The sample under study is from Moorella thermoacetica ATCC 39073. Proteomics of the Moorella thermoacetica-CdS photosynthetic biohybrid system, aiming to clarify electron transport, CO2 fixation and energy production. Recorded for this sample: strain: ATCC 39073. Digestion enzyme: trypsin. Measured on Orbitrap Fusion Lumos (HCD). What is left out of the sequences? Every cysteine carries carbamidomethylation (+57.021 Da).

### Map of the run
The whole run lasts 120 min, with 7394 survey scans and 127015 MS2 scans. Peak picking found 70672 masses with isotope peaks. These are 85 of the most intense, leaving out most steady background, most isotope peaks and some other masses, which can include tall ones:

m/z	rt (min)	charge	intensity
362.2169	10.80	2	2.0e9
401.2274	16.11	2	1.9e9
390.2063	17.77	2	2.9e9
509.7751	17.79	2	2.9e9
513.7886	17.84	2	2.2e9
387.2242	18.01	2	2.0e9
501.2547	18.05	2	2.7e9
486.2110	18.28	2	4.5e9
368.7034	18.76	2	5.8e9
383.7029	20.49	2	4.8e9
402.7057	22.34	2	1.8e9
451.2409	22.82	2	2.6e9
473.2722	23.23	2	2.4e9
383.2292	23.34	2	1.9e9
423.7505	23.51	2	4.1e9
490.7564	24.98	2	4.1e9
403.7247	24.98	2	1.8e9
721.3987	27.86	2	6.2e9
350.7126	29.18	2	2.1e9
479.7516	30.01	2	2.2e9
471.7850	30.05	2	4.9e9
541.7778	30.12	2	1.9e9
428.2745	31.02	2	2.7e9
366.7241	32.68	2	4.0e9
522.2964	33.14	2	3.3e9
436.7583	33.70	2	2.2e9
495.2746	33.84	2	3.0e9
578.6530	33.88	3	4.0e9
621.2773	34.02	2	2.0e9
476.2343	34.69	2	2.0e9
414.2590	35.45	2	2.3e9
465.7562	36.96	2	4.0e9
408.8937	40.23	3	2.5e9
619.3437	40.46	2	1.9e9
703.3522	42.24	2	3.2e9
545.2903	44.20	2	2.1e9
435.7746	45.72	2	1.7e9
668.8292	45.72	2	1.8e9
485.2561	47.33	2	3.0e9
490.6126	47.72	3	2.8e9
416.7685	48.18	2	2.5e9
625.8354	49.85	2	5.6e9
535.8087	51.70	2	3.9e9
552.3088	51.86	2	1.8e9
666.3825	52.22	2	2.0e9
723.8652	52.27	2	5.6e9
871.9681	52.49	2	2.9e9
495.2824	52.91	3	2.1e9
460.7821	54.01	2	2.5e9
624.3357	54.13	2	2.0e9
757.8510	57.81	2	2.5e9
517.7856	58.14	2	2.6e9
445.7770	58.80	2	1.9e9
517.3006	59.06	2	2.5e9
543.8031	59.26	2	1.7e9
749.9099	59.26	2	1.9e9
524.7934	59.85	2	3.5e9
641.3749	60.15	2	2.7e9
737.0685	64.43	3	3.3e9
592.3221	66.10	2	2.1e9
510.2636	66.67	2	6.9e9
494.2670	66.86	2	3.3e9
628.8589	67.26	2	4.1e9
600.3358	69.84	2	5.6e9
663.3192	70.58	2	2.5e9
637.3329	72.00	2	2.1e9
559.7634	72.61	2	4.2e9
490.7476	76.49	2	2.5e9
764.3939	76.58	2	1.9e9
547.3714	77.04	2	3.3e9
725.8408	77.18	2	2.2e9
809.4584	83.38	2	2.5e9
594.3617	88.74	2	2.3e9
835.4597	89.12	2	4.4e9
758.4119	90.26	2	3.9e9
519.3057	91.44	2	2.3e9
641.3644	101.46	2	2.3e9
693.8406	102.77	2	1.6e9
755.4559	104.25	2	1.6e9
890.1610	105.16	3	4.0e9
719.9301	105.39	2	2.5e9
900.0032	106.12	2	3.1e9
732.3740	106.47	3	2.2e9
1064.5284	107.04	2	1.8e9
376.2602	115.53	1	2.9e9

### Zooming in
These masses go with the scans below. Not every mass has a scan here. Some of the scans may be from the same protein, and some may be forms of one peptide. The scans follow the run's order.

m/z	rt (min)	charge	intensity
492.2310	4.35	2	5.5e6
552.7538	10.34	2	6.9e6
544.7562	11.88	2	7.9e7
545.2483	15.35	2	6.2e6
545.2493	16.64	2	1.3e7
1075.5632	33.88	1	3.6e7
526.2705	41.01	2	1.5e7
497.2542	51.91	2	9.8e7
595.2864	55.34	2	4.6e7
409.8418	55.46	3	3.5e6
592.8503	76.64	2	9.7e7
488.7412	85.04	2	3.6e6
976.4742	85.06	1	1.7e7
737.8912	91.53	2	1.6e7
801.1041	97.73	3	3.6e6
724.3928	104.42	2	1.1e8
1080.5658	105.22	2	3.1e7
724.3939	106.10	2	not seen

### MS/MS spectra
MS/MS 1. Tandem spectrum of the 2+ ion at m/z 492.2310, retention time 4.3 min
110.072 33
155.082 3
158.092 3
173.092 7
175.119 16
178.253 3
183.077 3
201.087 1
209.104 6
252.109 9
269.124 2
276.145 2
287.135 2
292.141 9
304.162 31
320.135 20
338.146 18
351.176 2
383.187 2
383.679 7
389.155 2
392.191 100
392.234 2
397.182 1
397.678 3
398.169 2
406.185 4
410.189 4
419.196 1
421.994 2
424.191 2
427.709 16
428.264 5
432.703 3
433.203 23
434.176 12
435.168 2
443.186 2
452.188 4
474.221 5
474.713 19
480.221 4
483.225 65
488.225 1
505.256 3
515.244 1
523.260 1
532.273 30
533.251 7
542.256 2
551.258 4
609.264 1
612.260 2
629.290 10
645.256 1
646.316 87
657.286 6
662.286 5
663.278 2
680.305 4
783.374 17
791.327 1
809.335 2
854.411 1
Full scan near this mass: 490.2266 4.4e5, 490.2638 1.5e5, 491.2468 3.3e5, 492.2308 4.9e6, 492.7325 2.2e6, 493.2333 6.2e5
Candidates, best first:
1) EAHNVEER	confident, 99%
Protein: 5-carboxymethyl-2-hydroxymuconate delta-isomerase (Moth_1492, Q2RID8)
Peak assignments:
imm(H): 110.072
y(1)-NH3: 158.092
a(2): 173.092
y(1): 175.119
b(2)-H2O: 183.077
b(2): 201.087
internal AH: 209.104
internal HN: 252.109
y(2)-NH3: 287.135
y(2): 304.162
b(3)-H2O: 320.135
b(3): 338.146
internal HNV: 351.176
y(6)-H2O^2: 383.187
y(6)-NH3^2: 383.679
y(6)^2: 392.191
y(7)-NH3^2: 419.196
a(4): 424.191
y(7)^2: 427.709
y(3): 433.203
b(4)-H2O: 434.176
b(4): 452.188
internal HNVE: 480.221
p-H2O^2: 483.225
y(4)-NH3: 515.244
a(5): 523.260
y(4): 532.273
b(5)-H2O: 533.251
b(5): 551.258
y(5)-NH3: 629.290
y(5): 646.316
b(6)-H2O: 662.286
b(6)-NH3: 663.278
b(6): 680.305
y(6): 783.374
b(7)-H2O: 791.327
b(7): 809.335
y(7): 854.411

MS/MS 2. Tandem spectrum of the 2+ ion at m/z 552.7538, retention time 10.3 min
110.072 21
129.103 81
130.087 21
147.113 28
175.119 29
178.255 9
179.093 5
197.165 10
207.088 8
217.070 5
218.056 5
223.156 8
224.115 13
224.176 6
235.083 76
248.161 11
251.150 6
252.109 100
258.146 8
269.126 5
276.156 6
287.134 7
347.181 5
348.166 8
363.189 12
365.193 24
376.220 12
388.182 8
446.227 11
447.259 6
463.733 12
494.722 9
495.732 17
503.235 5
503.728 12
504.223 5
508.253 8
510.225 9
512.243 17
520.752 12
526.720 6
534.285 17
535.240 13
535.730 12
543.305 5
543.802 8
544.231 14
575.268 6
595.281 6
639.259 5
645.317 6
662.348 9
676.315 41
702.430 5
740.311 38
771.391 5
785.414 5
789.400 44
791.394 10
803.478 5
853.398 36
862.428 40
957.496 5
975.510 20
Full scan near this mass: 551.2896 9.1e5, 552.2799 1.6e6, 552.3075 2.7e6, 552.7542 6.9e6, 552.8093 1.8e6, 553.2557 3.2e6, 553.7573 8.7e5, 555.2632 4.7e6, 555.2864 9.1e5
Candidates, best first:
1) NHITEM[Oxidation]SEK	confident, 99%
Protein: 5-carboxymethyl-2-hydroxymuconate delta-isomerase (Moth_1492, Q2RID8)
Peak assignments:
imm(H): 110.072
y(1)-H2O: 129.103
y(1)-NH3: 130.087
y(1): 147.113
internal HI-CO: 223.156
a(2): 224.115
b(2)-NH3: 235.083
internal HI: 251.150
b(2): 252.109
y(2)-H2O: 258.146
y(2): 276.156
b(3)-H2O: 347.181
b(3)-NH3: 348.166
y(3): 363.189
b(3): 365.193
y(4)-CH4SO: 446.227
y(8)-CH4SO^2: 463.733
y(8)^2: 495.732
y(4): 510.225
p-CH4SO^2: 520.752
y(5)-CH4SO: 575.268
b(5): 595.281
y(6)-CH4SO: 676.315
y(6): 740.311
y(7)-CH4SO: 789.400
y(7): 853.398

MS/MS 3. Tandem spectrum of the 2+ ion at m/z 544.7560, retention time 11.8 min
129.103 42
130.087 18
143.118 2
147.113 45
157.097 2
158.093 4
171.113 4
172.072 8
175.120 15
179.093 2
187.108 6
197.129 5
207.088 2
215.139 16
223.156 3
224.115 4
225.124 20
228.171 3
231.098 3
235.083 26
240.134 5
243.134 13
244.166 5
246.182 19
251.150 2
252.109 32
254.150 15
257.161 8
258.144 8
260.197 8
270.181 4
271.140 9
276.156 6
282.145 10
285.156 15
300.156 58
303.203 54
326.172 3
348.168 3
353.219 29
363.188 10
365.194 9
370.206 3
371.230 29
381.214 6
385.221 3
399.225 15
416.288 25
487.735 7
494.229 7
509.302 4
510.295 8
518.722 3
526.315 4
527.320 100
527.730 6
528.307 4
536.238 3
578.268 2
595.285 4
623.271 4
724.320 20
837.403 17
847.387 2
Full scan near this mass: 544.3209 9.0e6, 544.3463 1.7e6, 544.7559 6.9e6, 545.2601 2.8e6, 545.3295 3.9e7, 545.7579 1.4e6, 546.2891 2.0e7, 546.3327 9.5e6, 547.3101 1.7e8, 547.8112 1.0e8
Relative to scan 2, the neutral mass is about 16.00 Da lighter. The peaks in common include that scan's b(2), b(3), b(5), y(1), y(2) and y(3). Shifted by that mass, divided by the ion's charge: scan 2's y(4) to 494.229, y(6) to 724.320, y(7) to 837.403, y(8)^2 to 487.735.
Candidates, best first:
1) NHITEMSEK	confident, 99%
Protein: 5-carboxymethyl-2-hydroxymuconate delta-isomerase (Moth_1492, Q2RID8)
Peak assignments:
y(1)-H2O: 129.103
y(1)-NH3: 130.087
y(1): 147.113
a(2): 224.115
b(2)-NH3: 235.083
b(2): 252.109
y(2)-H2O: 258.144
y(2): 276.156
b(3)-NH3: 348.168
y(3): 363.188
b(3): 365.194
y(8)^2: 487.735
y(4): 494.229
p-NH3^2: 536.238
b(5): 595.285
y(5): 623.271
y(6): 724.320
y(7): 837.403

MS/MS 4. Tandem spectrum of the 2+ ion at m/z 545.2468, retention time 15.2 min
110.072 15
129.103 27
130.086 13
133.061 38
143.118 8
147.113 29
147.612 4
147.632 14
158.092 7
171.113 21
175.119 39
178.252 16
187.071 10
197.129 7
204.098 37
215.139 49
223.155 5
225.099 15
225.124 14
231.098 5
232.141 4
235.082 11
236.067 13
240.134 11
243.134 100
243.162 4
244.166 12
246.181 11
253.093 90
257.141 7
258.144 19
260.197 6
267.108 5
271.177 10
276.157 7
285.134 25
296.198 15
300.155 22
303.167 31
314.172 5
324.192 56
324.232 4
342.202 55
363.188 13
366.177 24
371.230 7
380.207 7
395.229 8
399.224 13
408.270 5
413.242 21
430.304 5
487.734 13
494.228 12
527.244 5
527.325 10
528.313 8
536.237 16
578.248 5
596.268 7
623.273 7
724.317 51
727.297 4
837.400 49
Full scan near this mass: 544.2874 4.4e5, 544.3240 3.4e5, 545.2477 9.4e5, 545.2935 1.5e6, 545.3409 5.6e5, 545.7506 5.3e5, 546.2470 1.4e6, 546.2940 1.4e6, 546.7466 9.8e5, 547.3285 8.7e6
Against scan 3, this peptide measures about 0.98 Da heavier. Recurring here: that scan's y(1), y(2), y(3), y(4), y(5), y(6), y(7) and y(8)^2. Moved by the same mass: scan 3's b(2) to 253.093, b(3) to 366.177, b(5) to 596.268.
Candidates, best first:
1) N[Deamidated]HITEMSEK	confident, 99%
Protein: 5-carboxymethyl-2-hydroxymuconate delta-isomerase (Moth_1492, Q2RID8)
Peak assignments:
imm(H): 110.072
y(1)-H2O: 129.103
y(1)-NH3: 130.086
y(1): 147.113
a(2): 225.099
b(2)-H2O: 235.082
b(2)-NH3: 236.067
b(2): 253.093
y(2)-H2O: 258.144
y(2): 276.157
y(3): 363.188
b(3): 366.177
y(8)^2: 487.734
y(4): 494.228
p-H2O^2: 536.237
b(5): 596.268
y(5): 623.273
y(6): 724.317
y(7): 837.400

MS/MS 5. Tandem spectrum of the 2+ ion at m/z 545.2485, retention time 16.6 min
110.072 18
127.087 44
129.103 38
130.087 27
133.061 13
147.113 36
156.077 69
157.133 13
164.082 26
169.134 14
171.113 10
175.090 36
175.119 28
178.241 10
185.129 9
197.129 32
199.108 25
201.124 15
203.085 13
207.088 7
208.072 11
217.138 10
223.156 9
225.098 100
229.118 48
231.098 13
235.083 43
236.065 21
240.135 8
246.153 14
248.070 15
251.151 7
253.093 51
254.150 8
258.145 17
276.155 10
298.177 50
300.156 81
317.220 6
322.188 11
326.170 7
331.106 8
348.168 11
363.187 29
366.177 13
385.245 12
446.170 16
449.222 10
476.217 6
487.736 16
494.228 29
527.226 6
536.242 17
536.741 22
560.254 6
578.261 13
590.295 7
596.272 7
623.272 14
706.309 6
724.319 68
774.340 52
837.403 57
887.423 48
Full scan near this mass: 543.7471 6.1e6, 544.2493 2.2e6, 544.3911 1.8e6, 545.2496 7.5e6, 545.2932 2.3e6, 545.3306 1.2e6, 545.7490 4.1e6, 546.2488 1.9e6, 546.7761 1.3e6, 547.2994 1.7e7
The same precursor as scan 4. Shared peaks include scan 4's y(1), y(2), y(3), y(4), y(5), y(6), y(7) and y(8)^2.
Candidates, best first:
1) N[Deamidated]HITEMSEK	confident, 99%
Protein: 5-carboxymethyl-2-hydroxymuconate delta-isomerase (Moth_1492, Q2RID8)
Peak assignments:
imm(H): 110.072
y(1)-H2O: 129.103
y(1)-NH3: 130.087
y(1): 147.113
internal HI-CO: 223.156
a(2): 225.098
internal TE: 231.098
b(2)-H2O: 235.083
b(2)-NH3: 236.065
internal HI: 251.151
b(2): 253.093
y(2)-H2O: 258.145
y(2): 276.155
b(3)-H2O: 348.168
y(3): 363.187
b(3): 366.177
y(4)-H2O: 476.217
y(8)^2: 487.736
y(4): 494.228
p-H2O^2: 536.242
p-H2O^2 M+1: 536.741
b(5)-H2O: 578.261
b(5): 596.272
y(5): 623.272
y(6)-H2O: 706.309
y(6): 724.319
y(7): 837.403

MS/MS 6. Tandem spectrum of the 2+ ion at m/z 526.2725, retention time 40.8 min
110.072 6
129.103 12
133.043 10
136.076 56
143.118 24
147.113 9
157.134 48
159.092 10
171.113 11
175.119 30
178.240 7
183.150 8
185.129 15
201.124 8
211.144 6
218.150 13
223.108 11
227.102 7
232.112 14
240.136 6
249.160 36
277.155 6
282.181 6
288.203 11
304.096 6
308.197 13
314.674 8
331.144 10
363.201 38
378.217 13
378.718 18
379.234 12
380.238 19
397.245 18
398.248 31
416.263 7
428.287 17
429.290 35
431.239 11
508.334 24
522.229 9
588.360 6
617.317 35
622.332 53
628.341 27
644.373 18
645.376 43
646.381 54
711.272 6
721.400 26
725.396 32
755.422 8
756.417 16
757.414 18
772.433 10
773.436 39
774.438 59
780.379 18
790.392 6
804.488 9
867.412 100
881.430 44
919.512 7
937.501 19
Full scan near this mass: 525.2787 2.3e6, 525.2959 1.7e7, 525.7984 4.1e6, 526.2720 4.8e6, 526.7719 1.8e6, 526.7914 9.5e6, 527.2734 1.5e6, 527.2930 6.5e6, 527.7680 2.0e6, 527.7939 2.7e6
Candidates, best first:
1) AVCVGLNYR	confident, 98%
Protein: 5-carboxymethyl-2-hydroxymuconate delta-isomerase (Moth_1492, Q2RID8)
Peak assignments:
imm(C(cam)): 133.043
imm(Y): 136.076
a(2): 143.118
b(2): 171.113
y(1): 175.119
b(3): 331.144
y(5): 622.332
y(6): 721.400
y(7): 881.430

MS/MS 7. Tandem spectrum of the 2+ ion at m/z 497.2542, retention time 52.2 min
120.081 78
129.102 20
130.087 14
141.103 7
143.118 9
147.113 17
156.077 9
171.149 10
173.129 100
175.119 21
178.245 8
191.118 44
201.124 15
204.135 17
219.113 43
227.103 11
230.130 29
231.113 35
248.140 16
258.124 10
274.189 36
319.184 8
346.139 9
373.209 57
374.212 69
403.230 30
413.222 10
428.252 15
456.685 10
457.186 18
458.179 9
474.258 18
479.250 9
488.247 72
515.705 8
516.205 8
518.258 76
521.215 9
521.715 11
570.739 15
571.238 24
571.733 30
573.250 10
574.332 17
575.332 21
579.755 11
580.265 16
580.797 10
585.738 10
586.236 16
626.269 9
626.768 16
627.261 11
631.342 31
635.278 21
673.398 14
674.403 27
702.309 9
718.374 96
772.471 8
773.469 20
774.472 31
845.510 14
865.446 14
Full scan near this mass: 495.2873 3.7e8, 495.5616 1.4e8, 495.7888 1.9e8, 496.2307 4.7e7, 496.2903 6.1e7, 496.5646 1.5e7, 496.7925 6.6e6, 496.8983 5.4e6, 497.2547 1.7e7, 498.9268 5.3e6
Candidates, best first:
1) QFSLDEVR	confident, 99%
Protein: 5-carboxymethyl-2-hydroxymuconate delta-isomerase (Moth_1492, Q2RID8)
Peak assignments:
imm(F): 120.081
y(1): 175.119
a(2): 248.140
b(2)-H2O: 258.124
y(2): 274.189
b(3)-NH3: 346.139
y(3): 403.230
p-H2O^2: 488.247
y(4): 518.258
y(5): 631.342
b(6)-H2O: 702.309
y(6): 718.374
y(7): 865.446

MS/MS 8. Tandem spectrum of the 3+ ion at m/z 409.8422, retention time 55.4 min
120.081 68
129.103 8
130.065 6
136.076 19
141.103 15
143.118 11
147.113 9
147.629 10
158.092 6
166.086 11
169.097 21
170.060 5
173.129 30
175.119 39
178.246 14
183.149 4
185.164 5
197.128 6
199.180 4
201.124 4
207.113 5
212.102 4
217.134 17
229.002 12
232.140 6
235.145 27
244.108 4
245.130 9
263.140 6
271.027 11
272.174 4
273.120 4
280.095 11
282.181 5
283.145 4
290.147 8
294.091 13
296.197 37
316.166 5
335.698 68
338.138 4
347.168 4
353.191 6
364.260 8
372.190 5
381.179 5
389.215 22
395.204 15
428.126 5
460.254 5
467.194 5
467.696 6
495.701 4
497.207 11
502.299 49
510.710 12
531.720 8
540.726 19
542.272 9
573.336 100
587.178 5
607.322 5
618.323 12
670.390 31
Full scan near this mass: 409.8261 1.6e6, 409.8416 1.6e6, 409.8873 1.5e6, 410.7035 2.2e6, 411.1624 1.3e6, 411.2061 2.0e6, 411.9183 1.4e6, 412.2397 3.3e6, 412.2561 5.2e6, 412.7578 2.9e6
Candidates, best first:
1) FSAGGEVFYGR + a calcium ion in place of two protons (+37.947 Da) (site open)	probable, 90%
Protein: 5-carboxymethyl-2-hydroxymuconate delta-isomerase (Moth_1492, Q2RID8)
Peak assignments:
imm(F): 120.081
imm(Y): 136.076
y(1)-NH3: 158.092
y(1): 175.119
a(2): 207.113
y(2): 232.140
internal SAGG: 273.120
y(3): 395.204
y(9)^2: 497.207
y(10)-H2O^2: 531.720
y(10)^2: 540.726
y(4): 542.272
b(6): 587.178

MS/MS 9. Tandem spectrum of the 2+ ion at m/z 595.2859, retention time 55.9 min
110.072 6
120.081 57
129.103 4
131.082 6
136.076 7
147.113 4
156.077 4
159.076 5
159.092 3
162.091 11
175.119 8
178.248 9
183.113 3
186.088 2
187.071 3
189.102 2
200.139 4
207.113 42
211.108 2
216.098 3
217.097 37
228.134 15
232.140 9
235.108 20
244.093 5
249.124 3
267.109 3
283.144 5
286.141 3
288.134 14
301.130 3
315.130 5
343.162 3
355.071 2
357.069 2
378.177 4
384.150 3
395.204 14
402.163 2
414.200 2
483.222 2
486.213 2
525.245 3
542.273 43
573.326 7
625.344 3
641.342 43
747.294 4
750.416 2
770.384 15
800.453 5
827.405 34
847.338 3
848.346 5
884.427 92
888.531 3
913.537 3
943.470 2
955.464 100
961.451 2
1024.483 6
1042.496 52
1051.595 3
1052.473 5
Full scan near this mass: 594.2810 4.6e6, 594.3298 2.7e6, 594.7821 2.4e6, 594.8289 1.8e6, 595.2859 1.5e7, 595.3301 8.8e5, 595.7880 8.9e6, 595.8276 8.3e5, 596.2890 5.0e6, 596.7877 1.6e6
Against scan 8, the neutral mass is about 37.95 Da lighter. Shared peaks include scan 8's y(1), y(2), y(3) and y(4).
Candidates, best first:
1) FSAGGEVFYGR	confident, 99%
Protein: 5-carboxymethyl-2-hydroxymuconate delta-isomerase (Moth_1492, Q2RID8)
Peak assignments:
imm(F): 120.081
internal SA-CO: 131.082
imm(Y): 136.076
internal SA: 159.076
y(1): 175.119
internal AGG: 186.088
internal GE: 187.071
a(2): 207.113
internal SAG: 216.098
b(2)-H2O: 217.097
y(2): 232.140
b(2): 235.108
internal GGE: 244.093
internal GEV: 286.141
b(3)-H2O: 288.134
internal AGGE: 315.130
internal GGEV: 343.162
y(3)-NH3: 378.177
y(3): 395.204
y(4)-NH3: 525.245
y(4): 542.273
y(5): 641.342
y(6): 770.384
y(7): 827.405
y(8): 884.427
y(9): 955.464
y(10)-H2O: 1024.483
y(10): 1042.496

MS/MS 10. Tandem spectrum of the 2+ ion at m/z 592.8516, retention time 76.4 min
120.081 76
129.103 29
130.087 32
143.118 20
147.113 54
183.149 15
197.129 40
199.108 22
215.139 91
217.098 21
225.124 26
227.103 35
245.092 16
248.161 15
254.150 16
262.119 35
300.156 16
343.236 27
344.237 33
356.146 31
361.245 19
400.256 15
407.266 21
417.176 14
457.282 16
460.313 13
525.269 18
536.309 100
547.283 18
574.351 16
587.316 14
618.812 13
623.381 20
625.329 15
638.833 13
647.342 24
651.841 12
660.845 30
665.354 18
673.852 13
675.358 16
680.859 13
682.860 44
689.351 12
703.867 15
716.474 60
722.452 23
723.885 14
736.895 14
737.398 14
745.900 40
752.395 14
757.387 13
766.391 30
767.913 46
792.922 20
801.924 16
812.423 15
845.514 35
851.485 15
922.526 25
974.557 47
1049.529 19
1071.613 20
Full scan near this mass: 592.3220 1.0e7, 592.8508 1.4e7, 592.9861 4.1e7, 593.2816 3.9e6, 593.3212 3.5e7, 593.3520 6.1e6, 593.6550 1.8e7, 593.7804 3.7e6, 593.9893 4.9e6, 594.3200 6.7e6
Candidates, best first:
1) LPEEPVIFIK	possible, 50%
2) LPEEPVLFIK	possible, 50%
I/L variants: identical fragment masses.
Protein: 5-carboxymethyl-2-hydroxymuconate delta-isomerase (Moth_1492, Q2RID8)
Peak assignments, assuming the first:
imm(F): 120.081
y(1)-H2O: 129.103
y(1)-NH3: 130.087
y(1): 147.113
a(2): 183.149
internal PEE: 356.146
y(3): 407.266
internal PVIF: 457.282
y(9)^2: 536.309
b(6)-H2O: 647.342
b(6): 665.354
y(6): 716.474
y(7): 845.514
y(8): 974.557
y(9): 1071.613

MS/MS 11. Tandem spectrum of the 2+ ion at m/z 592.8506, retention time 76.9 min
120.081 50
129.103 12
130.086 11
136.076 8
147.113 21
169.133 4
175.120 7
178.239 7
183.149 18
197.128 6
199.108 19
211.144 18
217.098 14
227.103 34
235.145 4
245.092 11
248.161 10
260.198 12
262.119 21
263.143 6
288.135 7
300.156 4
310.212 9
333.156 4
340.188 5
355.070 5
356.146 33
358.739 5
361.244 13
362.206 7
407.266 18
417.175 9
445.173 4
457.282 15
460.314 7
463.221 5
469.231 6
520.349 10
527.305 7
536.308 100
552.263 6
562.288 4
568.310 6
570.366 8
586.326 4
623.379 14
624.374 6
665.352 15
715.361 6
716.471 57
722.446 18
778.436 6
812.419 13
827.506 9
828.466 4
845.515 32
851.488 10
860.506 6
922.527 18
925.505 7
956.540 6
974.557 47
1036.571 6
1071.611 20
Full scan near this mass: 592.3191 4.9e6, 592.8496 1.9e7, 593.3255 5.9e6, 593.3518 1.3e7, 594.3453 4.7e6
Candidates, best first:
1) LPEEPVIFIK	possible, 50%
2) LPEEPVLFIK	possible, 50%
I/L variants: identical fragment masses.
Protein: 5-carboxymethyl-2-hydroxymuconate delta-isomerase (Moth_1492, Q2RID8)
Peak assignments, assuming the first:
imm(F): 120.081
y(1)-H2O: 129.103
y(1)-NH3: 130.086
y(1): 147.113
internal PV-CO: 169.133
a(2): 183.149
internal PV: 197.128
internal PE-CO: 199.108
b(2): 211.144
internal PE: 227.103
y(2): 260.198
y(5)^2: 310.212
b(3): 340.188
internal PEE: 356.146
y(6)^2: 358.739
y(3): 407.266
internal PVIF: 457.282
b(4): 469.231
y(4): 520.349
y(9)-H2O^2: 527.305
y(9)^2: 536.308
internal PEEPV: 552.263
internal PVIFI: 570.366
b(6): 665.352
y(6): 716.471
b(7): 778.436
y(7)-H2O: 827.506
y(7): 845.515
b(8): 925.505
y(8)-H2O: 956.540
y(8): 974.557
y(9): 1071.611

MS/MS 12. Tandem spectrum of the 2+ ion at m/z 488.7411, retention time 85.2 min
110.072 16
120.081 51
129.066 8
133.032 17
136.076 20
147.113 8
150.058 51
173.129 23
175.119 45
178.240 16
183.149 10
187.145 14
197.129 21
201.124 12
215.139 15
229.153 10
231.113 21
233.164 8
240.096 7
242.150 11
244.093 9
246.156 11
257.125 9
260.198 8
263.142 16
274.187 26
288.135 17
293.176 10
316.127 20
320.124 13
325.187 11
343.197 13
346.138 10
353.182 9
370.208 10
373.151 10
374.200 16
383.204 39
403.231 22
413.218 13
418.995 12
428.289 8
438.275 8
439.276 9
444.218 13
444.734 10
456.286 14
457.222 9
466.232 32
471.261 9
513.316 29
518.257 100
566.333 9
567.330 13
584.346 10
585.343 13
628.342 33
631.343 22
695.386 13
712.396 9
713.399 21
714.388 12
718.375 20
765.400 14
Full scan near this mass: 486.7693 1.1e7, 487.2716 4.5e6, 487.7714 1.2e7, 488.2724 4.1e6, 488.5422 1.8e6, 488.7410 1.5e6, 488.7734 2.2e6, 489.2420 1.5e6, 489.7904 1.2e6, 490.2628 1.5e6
Against scan 7, this peptide measures about 17.03 Da lighter. Shared peaks include that scan's y(1), y(2), y(3), y(4), y(5) and y(6).
Candidates, best first:
1) [Gln->pyro-Glu]-QFSLDEVR	confident, 99%
Protein: 5-carboxymethyl-2-hydroxymuconate delta-isomerase (Moth_1492, Q2RID8)
Peak assignments:
imm(F): 120.081
y(1): 175.119
a(2): 231.113
y(2): 274.187
b(3): 346.138
y(3): 403.231
y(4): 518.257
y(5): 631.343
y(6): 718.375

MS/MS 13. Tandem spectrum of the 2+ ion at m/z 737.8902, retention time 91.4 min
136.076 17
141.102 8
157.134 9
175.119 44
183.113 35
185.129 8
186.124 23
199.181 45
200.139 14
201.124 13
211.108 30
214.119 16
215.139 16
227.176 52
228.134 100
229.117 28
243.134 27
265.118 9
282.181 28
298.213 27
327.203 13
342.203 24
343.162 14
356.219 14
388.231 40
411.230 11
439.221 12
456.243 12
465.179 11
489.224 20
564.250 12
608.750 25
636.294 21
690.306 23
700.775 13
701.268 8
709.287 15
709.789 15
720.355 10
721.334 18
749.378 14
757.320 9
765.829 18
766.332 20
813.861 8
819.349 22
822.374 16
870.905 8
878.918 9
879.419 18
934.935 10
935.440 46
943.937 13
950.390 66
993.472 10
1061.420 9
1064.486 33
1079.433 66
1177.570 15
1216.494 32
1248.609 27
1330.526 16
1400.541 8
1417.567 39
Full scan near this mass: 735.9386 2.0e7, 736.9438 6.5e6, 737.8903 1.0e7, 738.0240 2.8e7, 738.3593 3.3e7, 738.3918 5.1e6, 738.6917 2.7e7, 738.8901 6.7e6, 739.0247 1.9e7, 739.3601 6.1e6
Candidates, best first:
1) ILALEGEIFGPCR	confident, 99%
Protein: 5-carboxymethyl-2-hydroxymuconate delta-isomerase (Moth_1492, Q2RID8)
Peak assignments:
y(1): 175.119
a(2): 199.181
b(2): 227.176
b(3): 298.213
y(4): 489.224
y(5): 636.294
y(6): 749.378
y(8): 935.440
y(9): 1064.486
y(10): 1177.570
y(11): 1248.609

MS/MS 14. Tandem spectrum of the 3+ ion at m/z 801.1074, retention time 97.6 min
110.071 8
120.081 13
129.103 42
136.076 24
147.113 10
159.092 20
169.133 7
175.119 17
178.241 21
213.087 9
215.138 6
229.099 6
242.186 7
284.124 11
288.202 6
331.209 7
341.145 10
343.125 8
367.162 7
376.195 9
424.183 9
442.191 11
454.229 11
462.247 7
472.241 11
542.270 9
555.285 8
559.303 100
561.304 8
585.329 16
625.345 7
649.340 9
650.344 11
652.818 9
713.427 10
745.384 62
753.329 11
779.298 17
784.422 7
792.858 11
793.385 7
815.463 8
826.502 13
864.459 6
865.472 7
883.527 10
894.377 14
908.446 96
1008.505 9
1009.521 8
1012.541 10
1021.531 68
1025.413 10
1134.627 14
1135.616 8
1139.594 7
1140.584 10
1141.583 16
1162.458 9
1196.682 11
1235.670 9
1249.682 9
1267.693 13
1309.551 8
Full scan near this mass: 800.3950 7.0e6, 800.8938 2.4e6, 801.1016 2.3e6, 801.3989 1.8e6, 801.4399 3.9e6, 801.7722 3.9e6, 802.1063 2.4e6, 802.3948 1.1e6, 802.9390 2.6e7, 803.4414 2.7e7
Candidates, best first:
1) IKPSTSVIGPGETIIYWPMVGR	confident, 99%
Protein: 5-carboxymethyl-2-hydroxymuconate delta-isomerase (Moth_1492, Q2RID8)
Peak assignments:
imm(Y): 136.076
imm(W): 159.092
y(1): 175.119
internal TI: 215.138
internal PM: 229.099
b(2): 242.186
internal PGE: 284.124
y(3): 331.209
internal GPGE: 341.145
y(4): 462.247
internal PSTSV: 472.241
y(5): 559.303
internal PSTSVI: 585.329
b(13)-H2O^2: 625.345
b(7): 713.427
y(6): 745.384
b(8): 826.502
b(9): 883.527
y(7): 908.446
y(8): 1021.531
y(21)-H2O^2: 1135.616
y(10): 1235.670
b(13)-H2O: 1249.682
b(13): 1267.693

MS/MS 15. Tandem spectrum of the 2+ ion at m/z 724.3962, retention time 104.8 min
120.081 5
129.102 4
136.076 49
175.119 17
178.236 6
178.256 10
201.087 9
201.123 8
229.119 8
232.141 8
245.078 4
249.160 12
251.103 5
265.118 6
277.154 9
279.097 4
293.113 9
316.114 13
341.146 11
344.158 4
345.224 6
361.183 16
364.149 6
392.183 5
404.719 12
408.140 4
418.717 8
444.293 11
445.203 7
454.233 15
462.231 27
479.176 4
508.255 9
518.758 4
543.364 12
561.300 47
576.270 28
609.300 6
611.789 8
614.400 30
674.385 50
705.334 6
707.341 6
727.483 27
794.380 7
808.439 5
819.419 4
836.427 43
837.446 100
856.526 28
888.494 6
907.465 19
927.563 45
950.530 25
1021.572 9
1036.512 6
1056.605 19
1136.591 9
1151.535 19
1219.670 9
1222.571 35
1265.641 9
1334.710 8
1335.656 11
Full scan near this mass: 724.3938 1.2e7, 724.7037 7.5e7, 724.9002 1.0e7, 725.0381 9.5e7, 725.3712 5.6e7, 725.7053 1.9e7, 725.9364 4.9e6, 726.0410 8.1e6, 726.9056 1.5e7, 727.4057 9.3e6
Candidates, best first:
1) LDYEAELAVVIGR	confident, 99%
Protein: 5-carboxymethyl-2-hydroxymuconate delta-isomerase (Moth_1492, Q2RID8)
Peak assignments:
imm(Y): 136.076
y(1): 175.119
a(2): 201.123
b(2): 229.119
y(2): 232.141
y(3): 345.224
internal YEA: 364.149
b(3): 392.183
internal DYE: 408.140
y(4): 444.293
internal DYEA: 479.176
y(5): 543.364
y(6): 614.400
y(7): 727.483
y(8): 856.526
y(9): 927.563
y(10): 1056.605
y(11): 1219.670
Probable second peptide in the scan: IADHATNIAEDAIYLVTGER/3 at m/z 724.70, with y(3) 361.183, y(4) 462.231, b(5) 508.255, y(5) 561.300, b(6) 609.300, y(6) 674.385, b(8) 836.427, y(7) 837.446, b(9) 907.465, y(8) 950.530, y(9) 1021.572, b(10) 1036.512, y(10) 1136.591, b(11) 1151.535, b(12) 1222.571, y(11) 1265.641, b(13) 1335.656

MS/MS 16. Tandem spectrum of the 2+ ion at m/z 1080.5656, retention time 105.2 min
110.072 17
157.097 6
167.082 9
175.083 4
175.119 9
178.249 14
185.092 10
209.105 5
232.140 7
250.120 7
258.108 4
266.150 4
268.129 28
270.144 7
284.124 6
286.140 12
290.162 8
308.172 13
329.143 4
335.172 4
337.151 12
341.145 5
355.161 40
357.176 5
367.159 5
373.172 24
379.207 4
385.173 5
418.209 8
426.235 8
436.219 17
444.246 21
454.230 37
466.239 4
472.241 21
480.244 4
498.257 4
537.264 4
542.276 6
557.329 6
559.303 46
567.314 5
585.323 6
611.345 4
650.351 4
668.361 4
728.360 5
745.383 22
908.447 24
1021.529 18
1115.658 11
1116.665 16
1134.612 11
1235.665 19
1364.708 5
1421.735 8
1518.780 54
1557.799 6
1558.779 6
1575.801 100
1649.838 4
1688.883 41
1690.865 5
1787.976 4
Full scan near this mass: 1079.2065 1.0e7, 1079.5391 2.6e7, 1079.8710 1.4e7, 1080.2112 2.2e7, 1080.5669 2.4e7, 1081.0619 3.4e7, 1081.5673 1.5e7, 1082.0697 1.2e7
Against scan 14, the neutral mass is about 241.18 Da lighter. Recurring here: scan 14's y(1), y(5), y(6), y(7), y(8) and y(10). Moved by the same mass: scan 14's b(7) to 472.241 (b(5) here), b(8) to 585.323 (b(6) here).
Candidates, best first:
1) PSTSVIGPGETIIYWPMVGR	confident, 99%
Protein: 5-carboxymethyl-2-hydroxymuconate delta-isomerase (Moth_1492, Q2RID8)
Peak assignments:
a(2): 157.097
b(2)-H2O: 167.082
y(1): 175.119
b(2): 185.092
y(2): 232.140
b(3)-H2O: 268.129
internal PGE: 284.124
b(3): 286.140
internal GPGE: 341.145
b(4)-H2O: 355.161
b(4): 373.172
internal PGET: 385.173
a(5): 444.246
b(5)-H2O: 454.230
b(5): 472.241
internal PGETI: 498.257
y(5)-NH3: 542.276
a(6): 557.329
y(5): 559.303
b(6)-H2O: 567.314
b(6): 585.323
internal PGETII: 611.345
y(6)-NH3: 728.360
y(6): 745.383
y(7): 908.447
y(8): 1021.529
y(9): 1134.612
y(10): 1235.665
y(11): 1364.708
y(12): 1421.735
y(13): 1518.780
y(14)-H2O: 1557.799
y(14)-NH3: 1558.779
y(14): 1575.801
y(15): 1688.883

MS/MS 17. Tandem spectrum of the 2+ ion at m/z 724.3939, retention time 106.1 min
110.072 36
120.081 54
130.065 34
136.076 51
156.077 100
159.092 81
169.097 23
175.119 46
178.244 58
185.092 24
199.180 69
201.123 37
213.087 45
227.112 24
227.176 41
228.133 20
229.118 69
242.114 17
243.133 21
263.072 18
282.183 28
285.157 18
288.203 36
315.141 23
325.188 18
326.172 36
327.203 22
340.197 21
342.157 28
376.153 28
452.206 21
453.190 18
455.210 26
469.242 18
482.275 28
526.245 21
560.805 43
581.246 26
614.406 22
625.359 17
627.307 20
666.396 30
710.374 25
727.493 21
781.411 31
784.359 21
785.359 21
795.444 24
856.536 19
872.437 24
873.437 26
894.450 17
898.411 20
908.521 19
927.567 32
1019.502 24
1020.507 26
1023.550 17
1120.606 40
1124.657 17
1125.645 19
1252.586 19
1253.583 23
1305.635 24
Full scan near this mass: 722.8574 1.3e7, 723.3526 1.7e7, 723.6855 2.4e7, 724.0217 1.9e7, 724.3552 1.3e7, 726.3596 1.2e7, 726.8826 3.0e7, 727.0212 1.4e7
The same precursor as scan 15. Recurring here: that scan's b(2), y(1), y(6), y(7), y(8) and y(9).
Candidates, best first:
1) LDYEAELAVVIGR	confident, 99%
Protein: 5-carboxymethyl-2-hydroxymuconate delta-isomerase (Moth_1492, Q2RID8)
Peak assignments:
imm(Y): 136.076
y(1): 175.119
a(2): 201.123
b(2): 229.118
y(6): 614.406
y(7): 727.493
y(8): 856.536
y(9): 927.567

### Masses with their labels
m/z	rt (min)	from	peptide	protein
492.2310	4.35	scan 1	EAHNVEER	5-carboxymethyl-2-hydroxymuconate delta-isomerase (Q2RID8)
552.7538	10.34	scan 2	NHITEM[Oxidation]SEK	5-carboxymethyl-2-hydroxymuconate delta-isomerase (Q2RID8)
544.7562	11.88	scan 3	NHITEMSEK	5-carboxymethyl-2-hydroxymuconate delta-isomerase (Q2RID8)
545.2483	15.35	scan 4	N[Deamidated]HITEMSEK	5-carboxymethyl-2-hydroxymuconate delta-isomerase (Q2RID8)
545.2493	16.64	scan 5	N[Deamidated]HITEMSEK	5-carboxymethyl-2-hydroxymuconate delta-isomerase (Q2RID8)
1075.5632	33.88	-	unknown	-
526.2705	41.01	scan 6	AVCVGLNYR	5-carboxymethyl-2-hydroxymuconate delta-isomerase (Q2RID8)
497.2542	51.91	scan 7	QFSLDEVR	5-carboxymethyl-2-hydroxymuconate delta-isomerase (Q2RID8)
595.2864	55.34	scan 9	FSAGGEVFYGR	5-carboxymethyl-2-hydroxymuconate delta-isomerase (Q2RID8)
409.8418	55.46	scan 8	FSAGGEVFYGR plus a calcium ion in place of two protons (+37.947 Da), site not determined	5-carboxymethyl-2-hydroxymuconate delta-isomerase (Q2RID8)
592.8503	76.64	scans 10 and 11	LPEEPVIFIK (I or L uncertain)	5-carboxymethyl-2-hydroxymuconate delta-isomerase (Q2RID8)
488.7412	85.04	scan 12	[Gln->pyro-Glu]-QFSLDEVR	5-carboxymethyl-2-hydroxymuconate delta-isomerase (Q2RID8)
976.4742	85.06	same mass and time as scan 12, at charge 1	[Gln->pyro-Glu]-QFSLDEVR	5-carboxymethyl-2-hydroxymuconate delta-isomerase (Q2RID8)
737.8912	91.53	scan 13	ILALEGEIFGPCR	5-carboxymethyl-2-hydroxymuconate delta-isomerase (Q2RID8)
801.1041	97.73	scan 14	IKPSTSVIGPGETIIYWPMVGR	5-carboxymethyl-2-hydroxymuconate delta-isomerase (Q2RID8)
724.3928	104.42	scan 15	LDYEAELAVVIGR	5-carboxymethyl-2-hydroxymuconate delta-isomerase (Q2RID8)
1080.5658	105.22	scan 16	PSTSVIGPGETIIYWPMVGR	5-carboxymethyl-2-hydroxymuconate delta-isomerase (Q2RID8)
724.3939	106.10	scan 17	LDYEAELAVVIGR	5-carboxymethyl-2-hydroxymuconate delta-isomerase (Q2RID8)

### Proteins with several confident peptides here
- Scans 1, 2, 3, 4, 5, 6, 7, 8, 9, 10, 11, 12, 13, 14, 15, 16 and 17: 10 peptides of 5-carboxymethyl-2-hydroxymuconate delta-isomerase (Moth_1492, Q2RID8). These scans cover residues 10-20, 26-38, 43-50 and 60-128 of its 258 residues.